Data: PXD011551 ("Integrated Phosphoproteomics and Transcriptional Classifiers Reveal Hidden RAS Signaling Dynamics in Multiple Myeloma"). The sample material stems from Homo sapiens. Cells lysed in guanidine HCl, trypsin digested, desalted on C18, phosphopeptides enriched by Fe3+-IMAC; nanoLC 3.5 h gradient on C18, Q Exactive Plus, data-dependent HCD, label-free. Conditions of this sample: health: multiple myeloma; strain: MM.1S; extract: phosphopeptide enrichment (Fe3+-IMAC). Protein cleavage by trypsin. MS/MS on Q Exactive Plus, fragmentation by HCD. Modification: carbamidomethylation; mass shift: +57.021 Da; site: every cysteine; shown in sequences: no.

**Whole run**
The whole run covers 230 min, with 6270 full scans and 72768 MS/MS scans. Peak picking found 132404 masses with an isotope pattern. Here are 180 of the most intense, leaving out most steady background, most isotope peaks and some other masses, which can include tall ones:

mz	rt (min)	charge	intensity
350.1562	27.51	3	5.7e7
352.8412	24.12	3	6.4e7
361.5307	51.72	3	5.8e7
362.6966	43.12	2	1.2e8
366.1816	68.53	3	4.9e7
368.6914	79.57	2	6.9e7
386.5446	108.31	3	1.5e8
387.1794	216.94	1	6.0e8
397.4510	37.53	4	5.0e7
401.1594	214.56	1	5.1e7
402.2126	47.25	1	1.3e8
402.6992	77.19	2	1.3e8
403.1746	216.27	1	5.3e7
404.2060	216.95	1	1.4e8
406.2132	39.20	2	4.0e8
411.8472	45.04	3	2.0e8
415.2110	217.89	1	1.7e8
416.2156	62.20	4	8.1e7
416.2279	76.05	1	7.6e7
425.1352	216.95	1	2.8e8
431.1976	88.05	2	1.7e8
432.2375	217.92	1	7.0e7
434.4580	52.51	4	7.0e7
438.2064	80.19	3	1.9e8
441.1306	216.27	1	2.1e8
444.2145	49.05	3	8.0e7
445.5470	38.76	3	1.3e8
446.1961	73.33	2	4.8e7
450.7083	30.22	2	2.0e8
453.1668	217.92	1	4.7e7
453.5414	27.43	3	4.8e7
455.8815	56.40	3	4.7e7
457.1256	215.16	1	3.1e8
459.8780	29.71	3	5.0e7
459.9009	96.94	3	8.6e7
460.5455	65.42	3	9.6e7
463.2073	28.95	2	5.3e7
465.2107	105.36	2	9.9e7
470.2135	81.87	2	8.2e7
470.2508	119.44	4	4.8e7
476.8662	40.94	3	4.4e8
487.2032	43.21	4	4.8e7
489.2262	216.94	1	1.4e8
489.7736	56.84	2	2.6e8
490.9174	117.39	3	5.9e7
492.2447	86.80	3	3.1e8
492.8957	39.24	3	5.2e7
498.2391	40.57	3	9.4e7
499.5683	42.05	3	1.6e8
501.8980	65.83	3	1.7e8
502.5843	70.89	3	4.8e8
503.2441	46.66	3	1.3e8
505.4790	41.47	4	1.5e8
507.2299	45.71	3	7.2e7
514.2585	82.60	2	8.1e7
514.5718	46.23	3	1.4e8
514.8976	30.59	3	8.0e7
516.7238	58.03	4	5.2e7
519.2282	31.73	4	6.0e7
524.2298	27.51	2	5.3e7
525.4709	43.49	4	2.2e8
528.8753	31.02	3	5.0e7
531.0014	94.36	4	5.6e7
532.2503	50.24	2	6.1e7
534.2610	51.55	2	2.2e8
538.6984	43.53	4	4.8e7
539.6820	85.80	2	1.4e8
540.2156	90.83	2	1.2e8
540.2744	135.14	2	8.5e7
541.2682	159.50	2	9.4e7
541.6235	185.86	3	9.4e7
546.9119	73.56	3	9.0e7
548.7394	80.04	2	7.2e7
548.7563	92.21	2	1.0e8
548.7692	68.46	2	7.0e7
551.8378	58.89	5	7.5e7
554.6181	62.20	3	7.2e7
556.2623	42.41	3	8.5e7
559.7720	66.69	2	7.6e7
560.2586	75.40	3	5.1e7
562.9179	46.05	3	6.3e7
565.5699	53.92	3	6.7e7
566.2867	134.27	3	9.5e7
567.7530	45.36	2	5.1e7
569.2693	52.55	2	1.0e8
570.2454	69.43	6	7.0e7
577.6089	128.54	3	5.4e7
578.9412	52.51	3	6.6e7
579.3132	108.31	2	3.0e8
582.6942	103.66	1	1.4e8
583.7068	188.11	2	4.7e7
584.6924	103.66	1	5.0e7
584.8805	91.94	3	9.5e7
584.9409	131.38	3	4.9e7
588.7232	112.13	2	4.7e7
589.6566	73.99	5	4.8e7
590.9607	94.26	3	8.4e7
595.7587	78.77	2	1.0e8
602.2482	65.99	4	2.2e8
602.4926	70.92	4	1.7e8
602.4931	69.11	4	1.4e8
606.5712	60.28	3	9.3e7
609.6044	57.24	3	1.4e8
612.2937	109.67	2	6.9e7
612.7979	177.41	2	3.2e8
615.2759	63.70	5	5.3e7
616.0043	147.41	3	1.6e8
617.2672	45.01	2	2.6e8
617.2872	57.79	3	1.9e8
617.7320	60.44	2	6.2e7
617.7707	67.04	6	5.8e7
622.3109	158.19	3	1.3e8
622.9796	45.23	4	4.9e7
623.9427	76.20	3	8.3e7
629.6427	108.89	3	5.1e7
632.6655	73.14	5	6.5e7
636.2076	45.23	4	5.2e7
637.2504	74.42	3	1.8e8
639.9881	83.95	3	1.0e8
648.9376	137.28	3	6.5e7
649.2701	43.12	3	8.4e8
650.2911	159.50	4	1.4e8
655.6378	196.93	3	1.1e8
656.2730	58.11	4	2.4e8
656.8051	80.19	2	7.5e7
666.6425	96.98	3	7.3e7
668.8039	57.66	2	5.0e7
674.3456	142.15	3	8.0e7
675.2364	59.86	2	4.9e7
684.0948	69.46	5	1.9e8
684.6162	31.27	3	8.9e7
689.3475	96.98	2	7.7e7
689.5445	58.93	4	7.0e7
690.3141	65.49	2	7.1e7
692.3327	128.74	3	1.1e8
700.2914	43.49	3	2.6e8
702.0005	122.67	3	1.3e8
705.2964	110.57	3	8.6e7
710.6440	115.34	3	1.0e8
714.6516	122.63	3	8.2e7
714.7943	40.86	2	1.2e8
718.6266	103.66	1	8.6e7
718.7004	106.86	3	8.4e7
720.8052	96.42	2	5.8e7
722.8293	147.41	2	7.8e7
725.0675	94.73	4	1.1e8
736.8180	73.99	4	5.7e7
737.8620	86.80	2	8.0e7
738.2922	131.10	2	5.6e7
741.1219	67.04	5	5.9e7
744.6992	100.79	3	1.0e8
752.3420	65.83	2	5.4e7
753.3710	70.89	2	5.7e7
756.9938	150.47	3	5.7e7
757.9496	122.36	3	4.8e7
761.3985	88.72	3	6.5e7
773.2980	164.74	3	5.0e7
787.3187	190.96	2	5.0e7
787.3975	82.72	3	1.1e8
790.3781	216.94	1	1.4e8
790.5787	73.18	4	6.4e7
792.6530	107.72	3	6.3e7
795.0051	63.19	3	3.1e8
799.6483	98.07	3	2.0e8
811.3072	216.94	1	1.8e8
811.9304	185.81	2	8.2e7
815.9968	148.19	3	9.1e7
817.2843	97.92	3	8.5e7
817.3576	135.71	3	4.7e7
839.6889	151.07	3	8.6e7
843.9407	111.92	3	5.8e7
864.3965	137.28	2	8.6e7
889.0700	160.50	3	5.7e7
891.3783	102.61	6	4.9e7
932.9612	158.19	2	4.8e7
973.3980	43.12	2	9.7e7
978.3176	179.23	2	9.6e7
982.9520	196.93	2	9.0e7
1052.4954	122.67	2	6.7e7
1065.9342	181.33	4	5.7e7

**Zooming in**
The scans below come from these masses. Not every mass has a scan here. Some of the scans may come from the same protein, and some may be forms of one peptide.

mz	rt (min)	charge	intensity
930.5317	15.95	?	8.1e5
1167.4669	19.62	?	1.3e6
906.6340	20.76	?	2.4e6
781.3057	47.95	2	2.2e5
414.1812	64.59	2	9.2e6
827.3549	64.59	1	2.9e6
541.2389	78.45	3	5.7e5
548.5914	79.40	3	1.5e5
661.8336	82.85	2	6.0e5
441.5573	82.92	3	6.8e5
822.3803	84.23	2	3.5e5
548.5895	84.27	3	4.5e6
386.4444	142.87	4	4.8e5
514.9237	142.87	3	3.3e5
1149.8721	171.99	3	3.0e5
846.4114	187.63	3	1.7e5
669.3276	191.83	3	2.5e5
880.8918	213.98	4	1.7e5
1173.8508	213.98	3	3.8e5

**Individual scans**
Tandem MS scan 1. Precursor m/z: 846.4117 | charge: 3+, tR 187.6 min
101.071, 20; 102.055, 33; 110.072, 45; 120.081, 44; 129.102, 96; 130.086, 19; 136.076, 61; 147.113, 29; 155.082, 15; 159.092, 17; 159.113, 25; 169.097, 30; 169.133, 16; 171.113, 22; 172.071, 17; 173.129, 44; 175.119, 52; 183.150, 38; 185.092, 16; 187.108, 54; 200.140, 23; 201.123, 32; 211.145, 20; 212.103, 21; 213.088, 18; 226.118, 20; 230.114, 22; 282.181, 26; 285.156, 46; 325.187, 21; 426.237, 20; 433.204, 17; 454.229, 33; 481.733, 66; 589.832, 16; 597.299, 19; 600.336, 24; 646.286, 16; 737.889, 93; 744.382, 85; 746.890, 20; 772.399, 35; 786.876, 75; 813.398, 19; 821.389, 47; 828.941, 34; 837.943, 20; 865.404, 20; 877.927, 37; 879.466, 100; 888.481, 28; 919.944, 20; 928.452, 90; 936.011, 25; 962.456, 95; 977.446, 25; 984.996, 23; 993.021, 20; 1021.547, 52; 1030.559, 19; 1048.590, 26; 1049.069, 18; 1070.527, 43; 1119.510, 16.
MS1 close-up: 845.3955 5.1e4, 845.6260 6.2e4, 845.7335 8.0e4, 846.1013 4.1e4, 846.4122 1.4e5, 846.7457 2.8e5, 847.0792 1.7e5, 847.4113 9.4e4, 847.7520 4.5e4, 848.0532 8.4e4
Putative peptide: VSIGNITLS[Phospho]PAISRHS[Phospho]PVQMNR
Estimated confidence: 0.95
Protein: F-BAR domain only protein 2 (FCHO2, Q0JRZ9)
Assigned peaks:
101.071 → Q immonium
110.072 → H immonium
159.113 → a(2)
169.097 → b(2)-H2O
175.119 → y(1)
187.108 → b(2)
282.181 → b(3)-H2O
285.156 → int IGN
325.187 → int PVQ
454.229 → b(5)-NH3
597.299 → y(10)-H3PO4 2+
646.286 → y(10) 2+
737.889 → y(13)-H3PO4 2+
744.382 → y(6)
786.876 → y(13) 2+
813.398 → y(7)-H3PO4
821.389 → y(14)-H3PO4 2+
877.927 → y(15)-H3PO4 2+
928.452 → y(16)-H3PO4 2+
977.446 → y(16) 2+
984.996 → y(17)-H3PO4 2+
1070.527 → y(19)-H3PO4 2+
1119.510 → y(19) 2+

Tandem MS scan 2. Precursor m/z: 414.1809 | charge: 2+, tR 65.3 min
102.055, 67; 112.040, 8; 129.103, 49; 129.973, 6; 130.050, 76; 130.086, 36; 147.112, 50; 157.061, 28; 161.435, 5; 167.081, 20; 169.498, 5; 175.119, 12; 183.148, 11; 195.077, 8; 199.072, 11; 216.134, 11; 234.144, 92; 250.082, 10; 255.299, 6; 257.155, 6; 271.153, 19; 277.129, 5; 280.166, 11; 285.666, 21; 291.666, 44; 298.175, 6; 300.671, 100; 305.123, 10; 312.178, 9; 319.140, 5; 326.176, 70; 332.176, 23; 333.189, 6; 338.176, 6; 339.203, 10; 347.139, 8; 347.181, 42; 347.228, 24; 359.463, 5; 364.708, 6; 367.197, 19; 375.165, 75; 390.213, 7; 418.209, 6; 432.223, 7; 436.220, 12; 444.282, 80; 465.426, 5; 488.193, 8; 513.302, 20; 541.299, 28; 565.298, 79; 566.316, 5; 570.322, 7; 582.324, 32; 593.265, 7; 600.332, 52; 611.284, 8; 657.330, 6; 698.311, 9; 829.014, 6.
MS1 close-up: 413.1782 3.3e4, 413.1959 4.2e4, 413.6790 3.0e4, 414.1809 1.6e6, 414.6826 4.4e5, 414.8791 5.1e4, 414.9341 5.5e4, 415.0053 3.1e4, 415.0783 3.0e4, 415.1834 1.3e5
Putative peptide: [Acetyl]-SSS[Phospho]PLSK
Estimated confidence: 0.95
Protein: Ubiquitin-like modifier-activating enzyme 1 (UBA1, P22314) (or a close relative)
Assigned peaks:
102.055 → a(1)
129.103 → y(1)-H2O
130.050 → b(1)
130.086 → y(1)-NH3
147.112 → y(1)
199.072 → b(2)-H2O
216.134 → y(2)-H2O
234.144 → y(2)
257.155 → y(5)-H3PO4 2+
280.166 → int PLS-H2O
298.175 → int PLS
300.671 → y(6)-H3PO4 2+
347.228 → y(3)
444.282 → y(4)
513.302 → y(5)-H3PO4
593.265 → y(5)-H2O
600.332 → y(6)-H3PO4
611.284 → y(5)
698.311 → y(6)

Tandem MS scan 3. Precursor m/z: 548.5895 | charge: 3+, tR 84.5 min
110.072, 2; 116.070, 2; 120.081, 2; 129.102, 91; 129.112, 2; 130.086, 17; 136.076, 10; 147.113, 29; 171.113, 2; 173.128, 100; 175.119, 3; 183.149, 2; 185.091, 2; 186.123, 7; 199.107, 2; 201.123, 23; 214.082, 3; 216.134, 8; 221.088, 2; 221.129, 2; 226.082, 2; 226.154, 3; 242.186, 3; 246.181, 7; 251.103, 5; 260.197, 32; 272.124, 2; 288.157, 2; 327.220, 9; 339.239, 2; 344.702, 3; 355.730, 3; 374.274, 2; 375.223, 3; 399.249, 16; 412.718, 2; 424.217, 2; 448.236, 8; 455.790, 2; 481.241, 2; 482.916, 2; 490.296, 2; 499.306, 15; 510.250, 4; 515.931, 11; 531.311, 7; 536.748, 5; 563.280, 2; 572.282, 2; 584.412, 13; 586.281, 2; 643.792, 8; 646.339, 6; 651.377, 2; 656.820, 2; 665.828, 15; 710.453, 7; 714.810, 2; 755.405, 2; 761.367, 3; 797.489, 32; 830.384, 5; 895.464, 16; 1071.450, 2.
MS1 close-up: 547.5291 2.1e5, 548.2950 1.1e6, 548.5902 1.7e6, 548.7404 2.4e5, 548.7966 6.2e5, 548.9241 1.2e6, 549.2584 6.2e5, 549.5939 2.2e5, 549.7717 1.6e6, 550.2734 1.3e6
Putative peptide: SKGKDSLS[Phospho]DDGVDLK
Estimated confidence: 0.70
Other candidates: SKGKDS[Phospho]LSDDGVDLK 0.30
The doubt is over which residue is modified.
Protein: Tyrosine-protein kinase Lyn (LYN, P07948)
Assigned peaks for the first candidate:
129.102 → y(1)-H2O
130.086 → y(1)-NH3
147.113 → y(1)
199.107 → b(2)-NH3
216.134 → b(2)
242.186 → y(2)-H2O
260.197 → y(2)
272.124 → int DGV
375.223 → y(3)
515.931 → precursor-H3PO4 3+
531.311 → y(5)
536.748 → b(11)-H3PO4 2+
586.281 → b(6)-NH3
643.792 → b(13)-H3PO4 2+
646.339 → y(6)
665.828 → y(13)-H3PO4 2+
714.810 → y(13) 2+
761.367 → y(7)
830.384 → y(8)-H3PO4

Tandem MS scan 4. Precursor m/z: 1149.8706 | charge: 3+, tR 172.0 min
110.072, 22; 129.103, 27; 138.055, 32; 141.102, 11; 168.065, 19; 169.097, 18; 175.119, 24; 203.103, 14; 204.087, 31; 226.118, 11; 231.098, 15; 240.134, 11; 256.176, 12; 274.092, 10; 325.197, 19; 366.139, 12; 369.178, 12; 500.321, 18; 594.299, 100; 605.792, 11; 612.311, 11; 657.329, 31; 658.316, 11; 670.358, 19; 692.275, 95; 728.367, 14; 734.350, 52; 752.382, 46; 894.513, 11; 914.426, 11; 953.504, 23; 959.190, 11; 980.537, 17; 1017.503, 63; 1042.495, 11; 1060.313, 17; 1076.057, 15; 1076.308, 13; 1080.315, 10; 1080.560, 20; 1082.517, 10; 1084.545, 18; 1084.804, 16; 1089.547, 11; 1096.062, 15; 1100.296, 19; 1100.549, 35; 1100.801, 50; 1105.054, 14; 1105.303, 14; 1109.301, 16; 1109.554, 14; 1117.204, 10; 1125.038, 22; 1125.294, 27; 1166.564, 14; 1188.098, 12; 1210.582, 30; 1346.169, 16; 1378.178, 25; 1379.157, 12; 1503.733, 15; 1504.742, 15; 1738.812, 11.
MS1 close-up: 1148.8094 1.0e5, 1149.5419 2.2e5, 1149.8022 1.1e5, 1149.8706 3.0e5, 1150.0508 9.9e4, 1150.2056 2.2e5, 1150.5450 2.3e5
Putative peptide: RVS[Phospho]GPDPKPGSNCSPAQSVLSEVPSVPTNGM[Oxidation]AK via the M+1 peak
Estimated confidence: 0.50
Other candidates: RVS[Phospho]GPDPKPGSN[Deamidated]CSPAQSVLSEVPSVPTNGM[Oxidation]AK 0.05; other 0.45
A deamidated peptide is hard to tell from a heavier isotope of the unmodified one.
Protein: Ubiquitin-like modifier-activating enzyme 1 (UBA1, P22314), if the peptide is right
Assigned peaks for the first candidate:
129.103 → y(1)-H2O
256.176 → b(2)
325.197 → b(3)-H3PO4
594.299 → b(6)-H3PO4
658.316 → y(13)-NH3 2+
692.275 → b(6)
734.350 → y(7)
953.504 → y(10)-CH4SO
1017.503 → y(10)
1166.564 → b(23)-H3PO4 2+
1346.169 → y(27)-CH4SO 2+
1378.178 → y(27) 2+
1503.733 → y(30)-H2O 2+

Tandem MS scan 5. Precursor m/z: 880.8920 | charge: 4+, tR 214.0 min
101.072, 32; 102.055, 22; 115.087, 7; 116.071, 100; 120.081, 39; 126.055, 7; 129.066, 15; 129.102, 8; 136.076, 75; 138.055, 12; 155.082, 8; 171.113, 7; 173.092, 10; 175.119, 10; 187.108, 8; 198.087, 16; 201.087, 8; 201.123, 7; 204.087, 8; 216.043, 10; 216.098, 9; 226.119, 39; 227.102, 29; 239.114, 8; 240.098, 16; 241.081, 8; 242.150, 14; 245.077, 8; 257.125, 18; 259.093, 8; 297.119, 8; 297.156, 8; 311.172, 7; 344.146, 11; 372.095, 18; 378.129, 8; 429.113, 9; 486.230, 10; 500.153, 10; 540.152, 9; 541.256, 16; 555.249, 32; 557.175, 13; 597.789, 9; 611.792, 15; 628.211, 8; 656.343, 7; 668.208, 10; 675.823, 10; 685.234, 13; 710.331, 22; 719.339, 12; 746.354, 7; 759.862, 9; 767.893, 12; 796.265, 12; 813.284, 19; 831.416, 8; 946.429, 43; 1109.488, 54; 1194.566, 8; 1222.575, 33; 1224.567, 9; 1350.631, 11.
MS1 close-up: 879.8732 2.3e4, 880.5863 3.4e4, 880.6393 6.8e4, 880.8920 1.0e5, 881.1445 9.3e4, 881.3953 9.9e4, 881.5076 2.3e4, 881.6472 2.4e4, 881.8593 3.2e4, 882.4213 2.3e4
Putative peptide: AEERPTFDYLQS[Phospho]VLDDFYTATEGQYQQQP via the M+1 peak
Estimated confidence: 0.65
Other candidates: AEERPTFDYLQSVLDDFY[Phospho]TATEGQYQQQP via the M+1 peak 0.05; AEERPTFDYLQSVLDDFYTAT[Phospho]EGQYQQQP via the M+1 peak 0.05; AEERPTFDYLQSVLDDFYT[Phospho]ATEGQYQQQP via the M+1 peak 0.05; other 0.20
The doubt is over which residue is modified.
Protein: Tyrosine-protein kinase Lyn (LYN, P07948)
Assigned peaks for the first candidate:
101.072 → Q immonium
102.055 → E immonium
116.071 → y(1)
120.081 → F immonium
136.076 → Y immonium
173.092 → a(2)
201.087 → b(2)
226.119 → y(2)-H2O
227.102 → y(2)-NH3
241.081 → int EE-H2O
242.150 → int LQ
257.125 → int QQ
259.093 → int EE
344.146 → int LDD
378.129 → int DDF
486.230 → b(4)
555.249 → b(9) 2+
611.792 → b(10) 2+
675.823 → b(11) 2+
710.331 → b(12)-H3PO4 2+
759.862 → b(13)-H3PO4 2+
946.429 → b(8)
1109.488 → b(9)
1222.575 → b(10)
1350.631 → b(11)

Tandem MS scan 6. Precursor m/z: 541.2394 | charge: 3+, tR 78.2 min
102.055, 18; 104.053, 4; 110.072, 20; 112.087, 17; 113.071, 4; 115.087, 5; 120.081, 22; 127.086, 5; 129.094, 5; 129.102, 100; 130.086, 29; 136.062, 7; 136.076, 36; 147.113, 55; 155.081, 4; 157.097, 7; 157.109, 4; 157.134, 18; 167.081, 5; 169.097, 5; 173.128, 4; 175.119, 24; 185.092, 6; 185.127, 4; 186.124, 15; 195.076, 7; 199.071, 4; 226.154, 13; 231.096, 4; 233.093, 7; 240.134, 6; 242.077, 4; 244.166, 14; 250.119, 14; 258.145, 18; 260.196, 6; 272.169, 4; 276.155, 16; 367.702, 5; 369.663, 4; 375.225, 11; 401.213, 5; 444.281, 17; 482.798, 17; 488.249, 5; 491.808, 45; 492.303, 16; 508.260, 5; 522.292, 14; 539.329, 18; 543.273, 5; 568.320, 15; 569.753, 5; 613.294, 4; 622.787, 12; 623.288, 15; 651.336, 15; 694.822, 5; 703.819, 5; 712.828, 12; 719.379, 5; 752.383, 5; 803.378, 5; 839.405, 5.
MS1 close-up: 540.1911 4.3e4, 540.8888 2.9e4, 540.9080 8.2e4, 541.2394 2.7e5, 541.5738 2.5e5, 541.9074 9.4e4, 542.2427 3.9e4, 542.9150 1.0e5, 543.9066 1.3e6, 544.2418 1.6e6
Putative peptide: VGKEDS[Phospho]SSTEFVEK
Estimated confidence: 0.45
Other candidates: VGKEDSS[Phospho]STEFVEK 0.40; VGKEDSSS[Phospho]TEFVEK 0.10
The doubt is over which residue is modified.
Protein: Sorting nexin-2 (SNX2, O60749)
Assigned peaks for the first candidate:
102.055 → E immonium
120.081 → F immonium
129.102 → a(2)
130.086 → y(1)-NH3
147.113 → y(1)
157.097 → b(2)
258.145 → y(2)-H2O
276.155 → y(2)
375.225 → y(3)
522.292 → y(4)
651.336 → y(5)
712.828 → y(13)-H3PO4 2+
752.383 → y(6)

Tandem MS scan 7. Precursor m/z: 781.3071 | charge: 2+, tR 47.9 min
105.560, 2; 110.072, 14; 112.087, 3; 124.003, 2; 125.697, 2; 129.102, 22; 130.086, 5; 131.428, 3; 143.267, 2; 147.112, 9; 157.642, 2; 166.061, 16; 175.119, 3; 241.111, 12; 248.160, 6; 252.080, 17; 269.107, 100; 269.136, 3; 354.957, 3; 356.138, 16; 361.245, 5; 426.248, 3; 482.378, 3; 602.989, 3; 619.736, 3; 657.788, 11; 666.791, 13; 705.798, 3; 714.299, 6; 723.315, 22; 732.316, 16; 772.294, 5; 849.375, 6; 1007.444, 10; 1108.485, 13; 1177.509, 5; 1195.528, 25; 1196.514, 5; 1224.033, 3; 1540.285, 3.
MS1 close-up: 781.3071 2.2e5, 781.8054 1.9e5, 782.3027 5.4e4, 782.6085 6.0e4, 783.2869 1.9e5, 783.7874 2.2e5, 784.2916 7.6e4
Putative peptide: MHSTGTGSS[Phospho]CDLTK
Estimated confidence: 0.50
Other candidates: MHSTGTGS[Phospho]SCDLTK 0.45
The doubt is over which residue is modified.
Protein: Rho GTPase-activating protein 31 (ARHGAP31, Q2M1Z3)
Assigned peaks for the first candidate:
110.072 → H immonium
129.102 → y(1)-H2O
130.086 → y(1)-NH3
147.112 → y(1)
241.111 → a(2)
248.160 → y(2)
269.107 → b(2)
356.138 → b(3)
361.245 → y(3)
666.791 → y(13)-H3PO4 2+
732.316 → precursor-H3PO4 2+
772.294 → precursor-H2O 2+
849.375 → y(8)-H3PO4
1007.444 → y(10)-H3PO4
1108.485 → y(11)-H3PO4
1195.528 → y(12)-H3PO4

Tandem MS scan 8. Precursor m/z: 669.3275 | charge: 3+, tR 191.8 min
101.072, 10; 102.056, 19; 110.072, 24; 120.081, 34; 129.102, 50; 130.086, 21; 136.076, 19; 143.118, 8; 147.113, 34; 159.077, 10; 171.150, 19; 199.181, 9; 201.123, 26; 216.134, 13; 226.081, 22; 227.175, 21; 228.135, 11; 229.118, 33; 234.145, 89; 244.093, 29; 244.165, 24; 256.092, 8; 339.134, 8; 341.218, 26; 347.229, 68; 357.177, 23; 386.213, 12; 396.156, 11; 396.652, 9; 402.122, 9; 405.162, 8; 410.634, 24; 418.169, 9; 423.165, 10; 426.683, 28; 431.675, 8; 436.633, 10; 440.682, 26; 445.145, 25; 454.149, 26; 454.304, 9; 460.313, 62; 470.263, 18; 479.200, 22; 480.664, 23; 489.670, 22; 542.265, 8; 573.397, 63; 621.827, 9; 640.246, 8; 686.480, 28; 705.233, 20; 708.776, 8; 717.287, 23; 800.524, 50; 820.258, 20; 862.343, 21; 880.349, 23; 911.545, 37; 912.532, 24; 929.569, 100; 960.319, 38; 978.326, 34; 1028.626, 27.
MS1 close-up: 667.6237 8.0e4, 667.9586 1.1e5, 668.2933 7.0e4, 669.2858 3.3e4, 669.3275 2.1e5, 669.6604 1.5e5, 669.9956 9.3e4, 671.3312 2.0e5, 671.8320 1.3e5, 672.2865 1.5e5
Putative peptide: SNHS[Phospho]AQDSAVENLLLLSK
Estimated confidence: 0.95
Protein: DNA-binding protein Ikaros (IKZF1, Q13422)
Assigned peaks:
101.072 → Q immonium
102.056 → E immonium
110.072 → H immonium
129.102 → y(1)-H2O
130.086 → y(1)-NH3
147.113 → y(1)
159.077 → int SA
199.181 → int LL-CO
201.123 → int LS
216.134 → y(2)-H2O
227.175 → int LL
228.135 → int NL
229.118 → int VE
234.145 → y(2)
244.093 → int QD
341.218 → int NLL
347.229 → y(3)
357.177 → int ENL
402.122 → b(7)-NH3 2+
405.162 → b(8)-H3PO4 2+
410.634 → b(7) 2+
440.682 → b(9)-H3PO4 2+
445.145 → b(8)-H2O 2+
454.149 → b(8) 2+
454.304 → int NLLL
460.313 → y(4)
470.263 → int ENLL
479.200 → b(5)-H3PO4
480.664 → b(9)-H2O 2+
489.670 → b(9) 2+
573.397 → y(5)
686.480 → y(6)
705.233 → b(6)
708.776 → b(13)-NH3 2+
717.287 → b(13) 2+
800.524 → y(7)
820.258 → b(7)
880.349 → b(9)-H3PO4
911.545 → y(8)-H2O
912.532 → y(8)-NH3
929.569 → y(8)
960.319 → b(9)-H2O
978.326 → b(9)
1028.626 → y(9)

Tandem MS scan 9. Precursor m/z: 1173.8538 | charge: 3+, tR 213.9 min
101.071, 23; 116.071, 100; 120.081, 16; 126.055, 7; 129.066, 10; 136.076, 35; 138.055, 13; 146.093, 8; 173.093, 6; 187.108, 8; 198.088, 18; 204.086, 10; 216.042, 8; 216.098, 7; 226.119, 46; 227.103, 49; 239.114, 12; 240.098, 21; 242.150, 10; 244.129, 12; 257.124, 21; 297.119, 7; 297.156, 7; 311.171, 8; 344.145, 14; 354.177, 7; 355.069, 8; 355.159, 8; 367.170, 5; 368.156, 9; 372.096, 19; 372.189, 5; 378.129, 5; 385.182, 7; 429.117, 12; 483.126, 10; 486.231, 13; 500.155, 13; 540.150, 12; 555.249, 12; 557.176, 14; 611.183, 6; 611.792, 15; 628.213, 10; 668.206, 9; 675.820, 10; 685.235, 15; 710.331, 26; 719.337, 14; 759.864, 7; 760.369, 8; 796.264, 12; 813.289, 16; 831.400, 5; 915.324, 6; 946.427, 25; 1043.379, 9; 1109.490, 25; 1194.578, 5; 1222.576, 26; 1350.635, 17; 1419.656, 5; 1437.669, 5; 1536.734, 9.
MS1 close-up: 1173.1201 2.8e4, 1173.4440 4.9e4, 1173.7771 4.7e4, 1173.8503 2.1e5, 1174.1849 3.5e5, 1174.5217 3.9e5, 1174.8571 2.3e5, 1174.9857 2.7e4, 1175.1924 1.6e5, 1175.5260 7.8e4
Putative peptide: AEERPTFDYLQSVLDDFYTAT[Phospho]EGQYQQQP
Estimated confidence: 0.30
Other candidates: AEERPTFDYLQSVLDDFYT[Phospho]ATEGQYQQQP 0.30; AEERPTFDYLQSVLDDFY[Phospho]TATEGQYQQQP 0.10; AEERPTFDYLQSVLDDFYTATEGQY[Phospho]QQQP 0.10; other 0.20
The doubt is over which residue is modified.
Protein: Tyrosine-protein kinase Lyn (LYN, P07948)
Assigned peaks for the first candidate:
101.071 → Q immonium
116.071 → y(1)
120.081 → F immonium
136.076 → Y immonium
173.093 → a(2)
187.108 → int SV
198.088 → int QS-H2O
216.098 → int QS
226.119 → y(2)-H2O
227.103 → y(2)-NH3
242.150 → int LQ
244.129 → y(2)
257.124 → int QQ
344.145 → int LDD
354.177 → y(3)-H2O
355.159 → y(3)-NH3
372.189 → y(3)
378.129 → int DDF
385.182 → int QQQ
486.231 → b(4)
555.249 → b(9) 2+
611.792 → b(10) 2+
675.820 → b(11) 2+
710.331 → b(12)-H2O 2+
719.337 → b(12) 2+
759.864 → b(13)-H2O 2+
760.369 → b(13)-H2O 2+ isotope
831.400 → b(7)
946.427 → b(8)
1109.490 → b(9)
1194.578 → a(10)
1222.576 → b(10)
1350.635 → b(11)
1419.656 → b(12)-H2O
1437.669 → b(12)
1536.734 → b(13)

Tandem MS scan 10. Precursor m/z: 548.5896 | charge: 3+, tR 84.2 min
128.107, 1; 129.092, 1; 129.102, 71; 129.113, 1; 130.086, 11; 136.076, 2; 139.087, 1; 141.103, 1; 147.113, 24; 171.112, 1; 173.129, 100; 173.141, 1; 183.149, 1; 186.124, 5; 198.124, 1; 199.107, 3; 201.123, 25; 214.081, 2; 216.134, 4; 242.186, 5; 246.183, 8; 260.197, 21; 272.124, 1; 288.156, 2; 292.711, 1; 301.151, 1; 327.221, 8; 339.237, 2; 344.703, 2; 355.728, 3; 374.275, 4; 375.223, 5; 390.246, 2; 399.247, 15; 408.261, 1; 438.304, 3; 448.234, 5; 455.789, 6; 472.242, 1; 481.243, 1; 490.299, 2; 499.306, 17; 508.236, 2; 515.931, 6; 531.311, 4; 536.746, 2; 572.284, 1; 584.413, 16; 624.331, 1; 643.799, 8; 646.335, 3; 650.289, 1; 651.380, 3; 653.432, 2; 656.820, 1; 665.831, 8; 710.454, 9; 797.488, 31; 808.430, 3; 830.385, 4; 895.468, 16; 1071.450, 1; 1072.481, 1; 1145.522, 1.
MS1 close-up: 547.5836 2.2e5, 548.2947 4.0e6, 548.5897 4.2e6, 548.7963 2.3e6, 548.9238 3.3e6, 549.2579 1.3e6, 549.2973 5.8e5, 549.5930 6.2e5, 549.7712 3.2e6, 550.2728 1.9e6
Putative peptide: SKGKDSLS[Phospho]DDGVDLK
Estimated confidence: 0.85
Other candidates: SKGKDS[Phospho]LSDDGVDLK 0.15
The doubt is over which residue is modified.
Protein: Tyrosine-protein kinase Lyn (LYN, P07948)
Assigned peaks for the first candidate:
129.102 → y(1)-H2O
130.086 → y(1)-NH3
147.113 → y(1)
198.124 → b(2)-H2O
199.107 → b(2)-NH3
216.134 → b(2)
242.186 → y(2)-H2O
260.197 → y(2)
272.124 → int DGV
301.151 → int GKD
375.223 → y(3)
472.242 → y(9)-H3PO4 2+
508.236 → b(10)-H3PO4 2+
515.931 → precursor-H3PO4 3+
531.311 → y(5)
536.746 → b(11)-H3PO4 2+
643.799 → b(13)-H3PO4 2+
646.335 → y(6)
665.831 → y(13)-H3PO4 2+
830.385 → y(8)-H3PO4
1072.481 → b(11)-H3PO4
1145.522 → y(11)-H3PO4

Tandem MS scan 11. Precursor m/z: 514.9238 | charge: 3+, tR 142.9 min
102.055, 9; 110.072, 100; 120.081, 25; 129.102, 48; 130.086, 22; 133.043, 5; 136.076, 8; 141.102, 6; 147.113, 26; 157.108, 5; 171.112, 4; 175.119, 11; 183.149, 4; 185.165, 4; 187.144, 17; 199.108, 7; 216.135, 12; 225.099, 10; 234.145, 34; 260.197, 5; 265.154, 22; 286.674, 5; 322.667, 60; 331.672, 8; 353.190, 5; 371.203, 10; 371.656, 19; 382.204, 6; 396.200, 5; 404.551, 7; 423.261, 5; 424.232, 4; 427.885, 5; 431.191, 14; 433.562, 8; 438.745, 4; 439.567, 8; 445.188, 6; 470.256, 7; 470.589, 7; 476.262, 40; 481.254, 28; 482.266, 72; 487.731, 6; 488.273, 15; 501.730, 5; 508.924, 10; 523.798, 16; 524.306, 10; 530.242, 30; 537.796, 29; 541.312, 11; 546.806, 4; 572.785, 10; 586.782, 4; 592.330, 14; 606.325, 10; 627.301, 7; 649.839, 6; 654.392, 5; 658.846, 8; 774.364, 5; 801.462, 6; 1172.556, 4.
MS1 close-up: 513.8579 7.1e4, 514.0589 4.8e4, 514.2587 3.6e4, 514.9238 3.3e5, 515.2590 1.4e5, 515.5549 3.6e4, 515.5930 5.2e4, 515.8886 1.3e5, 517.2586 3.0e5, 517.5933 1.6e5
Putative peptide: RRFS[Phospho]DFLGLHSK
Estimated confidence: 0.99
Protein: Sorting nexin-2 (SNX2, O60749)
Assigned peaks:
110.072 → H immonium
120.081 → F immonium
129.102 → y(1)-H2O
130.086 → y(1)-NH3
147.113 → y(1)
157.108 → b(2) 2+
171.112 → int LG
216.135 → y(2)-H2O
225.099 → int HS
234.145 → y(2)
265.154 → b(4)-H3PO4 2+
322.667 → b(5)-H3PO4 2+
353.190 → y(3)-H2O
371.203 → y(3)
371.656 → b(5) 2+
396.200 → b(6)-H3PO4 2+
445.188 → b(6) 2+
481.254 → b(8)-H3PO4 2+
482.266 → precursor-H3PO4 3+
501.730 → b(7) 2+
508.924 → precursor-H2O 3+
530.242 → b(8) 2+
537.796 → b(9)-H3PO4 2+
541.312 → y(5)
586.782 → b(9) 2+
606.325 → b(10)-H3PO4 2+
649.839 → b(11)-H3PO4 2+
654.392 → y(6)
801.462 → y(7)
1172.556 → b(9)

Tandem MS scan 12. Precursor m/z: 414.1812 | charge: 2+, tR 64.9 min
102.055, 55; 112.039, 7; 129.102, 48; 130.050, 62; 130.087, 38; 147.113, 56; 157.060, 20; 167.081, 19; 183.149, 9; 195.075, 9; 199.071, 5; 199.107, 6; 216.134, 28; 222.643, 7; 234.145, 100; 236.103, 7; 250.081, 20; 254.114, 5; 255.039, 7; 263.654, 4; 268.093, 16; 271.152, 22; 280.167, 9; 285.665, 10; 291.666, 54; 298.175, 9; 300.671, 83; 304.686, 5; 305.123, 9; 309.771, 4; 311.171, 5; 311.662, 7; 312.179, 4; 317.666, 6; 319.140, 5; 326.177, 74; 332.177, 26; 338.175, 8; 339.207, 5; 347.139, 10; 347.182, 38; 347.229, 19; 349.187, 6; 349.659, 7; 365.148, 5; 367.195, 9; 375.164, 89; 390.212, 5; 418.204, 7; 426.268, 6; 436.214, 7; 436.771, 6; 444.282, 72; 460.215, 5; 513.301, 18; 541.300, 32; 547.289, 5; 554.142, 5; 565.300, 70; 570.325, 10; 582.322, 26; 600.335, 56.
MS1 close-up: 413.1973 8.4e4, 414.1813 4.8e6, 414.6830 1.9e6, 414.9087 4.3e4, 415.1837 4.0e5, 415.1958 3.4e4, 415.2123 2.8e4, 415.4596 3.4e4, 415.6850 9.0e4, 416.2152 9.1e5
The same precursor as scan 2 and at about the same time. The peaks in common include scan 2's b(1), y(1), y(2), y(3) and y(4).
Putative peptide: [Acetyl]-SSS[Phospho]PLSK
Estimated confidence: 0.95
Protein: Ubiquitin-like modifier-activating enzyme 1 (UBA1, P22314) (or a close relative)
Assigned peaks:
102.055 → a(1)
129.102 → y(1)-H2O
130.050 → b(1)
130.087 → y(1)-NH3
147.113 → y(1)
199.071 → b(2)-H2O
216.134 → y(2)-H2O
222.643 → y(4) 2+
234.145 → y(2)
255.039 → int SS[Phospho]
280.167 → int PLS-H2O
298.175 → int PLS
300.671 → y(6)-H3PO4 2+
347.229 → y(3)
349.659 → y(6) 2+
426.268 → y(4)-H2O
444.282 → y(4)
513.301 → y(5)-H3PO4
600.335 → y(6)-H3PO4

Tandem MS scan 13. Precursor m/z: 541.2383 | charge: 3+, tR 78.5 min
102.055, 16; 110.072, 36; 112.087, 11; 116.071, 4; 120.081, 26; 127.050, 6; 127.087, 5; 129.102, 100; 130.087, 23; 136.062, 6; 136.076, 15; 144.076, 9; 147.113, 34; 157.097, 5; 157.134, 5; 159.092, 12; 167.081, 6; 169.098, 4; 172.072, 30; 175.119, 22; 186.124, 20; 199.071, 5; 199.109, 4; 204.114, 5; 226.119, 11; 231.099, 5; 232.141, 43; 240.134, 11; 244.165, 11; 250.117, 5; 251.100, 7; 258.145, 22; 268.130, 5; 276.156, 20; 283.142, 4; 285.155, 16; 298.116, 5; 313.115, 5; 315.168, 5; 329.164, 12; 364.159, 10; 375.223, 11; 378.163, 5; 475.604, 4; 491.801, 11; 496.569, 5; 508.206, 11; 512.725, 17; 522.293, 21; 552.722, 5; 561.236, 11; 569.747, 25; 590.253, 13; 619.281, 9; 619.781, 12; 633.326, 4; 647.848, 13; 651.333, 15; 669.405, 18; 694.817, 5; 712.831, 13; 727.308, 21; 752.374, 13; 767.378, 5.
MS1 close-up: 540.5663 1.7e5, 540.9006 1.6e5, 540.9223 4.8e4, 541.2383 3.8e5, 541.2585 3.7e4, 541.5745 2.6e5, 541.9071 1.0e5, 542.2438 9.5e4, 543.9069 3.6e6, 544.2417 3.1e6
Putative peptide: VGKEDS[Phospho]SSTEFVEK
Estimated confidence: 0.35
Other candidates: VGKEDSS[Phospho]STEFVEK 0.35; VGKEDSSS[Phospho]TEFVEK 0.25
The doubt is over which residue is modified.
Protein: Sorting nexin-2 (SNX2, O60749)
Assigned peaks for the first candidate:
102.055 → E immonium
120.081 → F immonium
129.102 → a(2)
130.087 → y(1)-NH3
147.113 → y(1)
157.097 → b(2)
199.109 → b(4)-NH3 2+
258.145 → y(2)-H2O
276.156 → y(2)
315.168 → int GKE
375.223 → y(3)
378.163 → int TEF
522.293 → y(4)
633.326 → y(5)-H2O
651.333 → y(5)
712.831 → y(13)-H3PO4 2+

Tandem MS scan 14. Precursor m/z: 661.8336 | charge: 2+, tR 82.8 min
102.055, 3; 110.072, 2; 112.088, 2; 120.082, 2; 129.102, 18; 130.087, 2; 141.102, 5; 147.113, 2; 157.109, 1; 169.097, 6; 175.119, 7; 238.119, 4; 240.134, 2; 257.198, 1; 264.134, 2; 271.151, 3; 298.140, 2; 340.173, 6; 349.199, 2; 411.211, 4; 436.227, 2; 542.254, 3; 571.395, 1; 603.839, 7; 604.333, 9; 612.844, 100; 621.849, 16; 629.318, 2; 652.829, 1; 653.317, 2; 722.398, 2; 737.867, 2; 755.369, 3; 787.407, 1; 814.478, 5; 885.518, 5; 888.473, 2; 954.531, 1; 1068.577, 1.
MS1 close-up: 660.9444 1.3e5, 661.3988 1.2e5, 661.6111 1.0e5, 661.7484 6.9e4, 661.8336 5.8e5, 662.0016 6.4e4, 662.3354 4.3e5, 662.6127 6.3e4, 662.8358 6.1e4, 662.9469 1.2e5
Putative peptide: RNS[Phospho]APVSVSAVR
Estimated confidence: 0.90
Protein: Rho GTPase-activating protein 31 (ARHGAP31, Q2M1Z3)
Assigned peaks:
112.088 → R-NH3 immonium
141.102 → int AP-CO
157.109 → y(1)-H2O
169.097 → int AP
175.119 → y(1)
271.151 → b(2)
340.173 → b(3)-H3PO4
411.211 → b(4)-H3PO4
612.844 → precursor-H3PO4 2+
652.829 → precursor-H2O 2+
653.317 → precursor-NH3 2+
814.478 → y(8)
885.518 → y(9)
954.531 → y(10)-H3PO4
1068.577 → y(11)-H3PO4

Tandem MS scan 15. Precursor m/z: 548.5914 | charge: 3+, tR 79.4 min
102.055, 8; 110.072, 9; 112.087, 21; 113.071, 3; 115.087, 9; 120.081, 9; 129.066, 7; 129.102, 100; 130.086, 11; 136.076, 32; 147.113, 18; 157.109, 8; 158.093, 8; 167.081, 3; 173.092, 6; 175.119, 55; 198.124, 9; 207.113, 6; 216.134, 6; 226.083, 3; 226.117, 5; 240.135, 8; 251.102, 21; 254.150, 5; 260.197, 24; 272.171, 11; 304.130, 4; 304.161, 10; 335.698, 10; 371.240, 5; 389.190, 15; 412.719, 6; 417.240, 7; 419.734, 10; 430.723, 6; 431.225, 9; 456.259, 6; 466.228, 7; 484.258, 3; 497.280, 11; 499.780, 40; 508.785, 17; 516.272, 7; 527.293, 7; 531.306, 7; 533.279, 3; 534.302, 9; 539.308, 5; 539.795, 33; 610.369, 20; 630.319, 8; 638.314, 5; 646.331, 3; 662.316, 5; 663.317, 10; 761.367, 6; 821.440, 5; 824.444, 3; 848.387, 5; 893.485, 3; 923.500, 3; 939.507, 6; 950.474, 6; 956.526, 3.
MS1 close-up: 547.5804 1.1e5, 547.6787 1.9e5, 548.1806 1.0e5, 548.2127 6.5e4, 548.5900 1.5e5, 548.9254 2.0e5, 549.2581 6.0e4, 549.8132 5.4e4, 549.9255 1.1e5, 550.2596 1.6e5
Same precursor as scan 10, but 5 min earlier. A modification may sit on another residue here, which would move the fragments between the two sites. The peaks in common include that scan's b(2), y(1), y(2), y(5) and y(6).
Putative peptide: SKGKDS[Phospho]LSDDGVDLK
Estimated confidence: 0.70
Other candidates: SKGKDSLS[Phospho]DDGVDLK 0.10; S[Phospho]KGKDSLSDDGVDLK 0.10
The doubt is over which residue is modified.
Protein: Tyrosine-protein kinase Lyn (LYN, P07948)
Assigned peaks for the first candidate:
129.102 → y(1)-H2O
130.086 → y(1)-NH3
147.113 → y(1)
198.124 → b(2)-H2O
216.134 → b(2)
260.197 → y(2)
516.272 → b(5)
531.306 → y(5)
646.331 → y(6)
761.367 → y(7)
848.387 → y(8)

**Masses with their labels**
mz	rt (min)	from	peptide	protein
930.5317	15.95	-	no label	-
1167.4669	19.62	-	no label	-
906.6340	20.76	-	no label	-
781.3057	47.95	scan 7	MHSTGTGSS[Phospho]CDLTK (site uncertain)	ARHGAP31
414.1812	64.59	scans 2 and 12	[Acetyl]-SSS[Phospho]PLSK	UBA1 (or a close relative)
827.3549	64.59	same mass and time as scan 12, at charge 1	[Acetyl]-SSS[Phospho]PLSK	UBA1 (or a close relative)
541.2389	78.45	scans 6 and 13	VGKEDS[Phospho]SSTEFVEK (site uncertain)	SNX2
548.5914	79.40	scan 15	SKGKDS[Phospho]LSDDGVDLK (site uncertain)	LYN
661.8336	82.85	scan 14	RNS[Phospho]APVSVSAVR	ARHGAP31
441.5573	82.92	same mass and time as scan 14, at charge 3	RNS[Phospho]APVSVSAVR	ARHGAP31
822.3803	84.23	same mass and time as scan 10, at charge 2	SKGKDSLS[Phospho]DDGVDLK (site uncertain)	LYN
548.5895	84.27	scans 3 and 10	SKGKDSLS[Phospho]DDGVDLK (site uncertain)	LYN
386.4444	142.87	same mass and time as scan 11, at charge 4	RRFS[Phospho]DFLGLHSK	SNX2
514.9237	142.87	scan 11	RRFS[Phospho]DFLGLHSK	SNX2
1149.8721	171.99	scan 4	RVS[Phospho]GPDPKPGSNCSPAQSVLSEVPSVPTNGM[Oxidation]AK via the M+1 peak (uncertain)	UBA1, if the peptide is right
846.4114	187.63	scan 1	VSIGNITLS[Phospho]PAISRHS[Phospho]PVQMNR	FCHO2
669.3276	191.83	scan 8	SNHS[Phospho]AQDSAVENLLLLSK	IKZF1
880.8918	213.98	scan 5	AEERPTFDYLQS[Phospho]VLDDFYTATEGQYQQQP via the M+1 peak (site uncertain)	LYN
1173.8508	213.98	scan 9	AEERPTFDYLQSVLDDFYTAT[Phospho]EGQYQQQP (site uncertain)	LYN

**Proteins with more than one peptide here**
- Scans 3, 5, 9, 10 and 15: 2 peptides of Tyrosine-protein kinase Lyn (LYN, P07948). These scans cover residues 6-20 and 484-512 of its 512 residues.
- Scans 6, 11 and 13: 2 peptides of Sorting nexin-2 (SNX2, O60749). These scans cover residues 182-193 and 221-234 of its 519 residues.
- Scans 7 and 14: 2 peptides of Rho GTPase-activating protein 31 (ARHGAP31, Q2M1Z3). These scans cover residues 380-393 and 1176-1187 of its 1444 residues.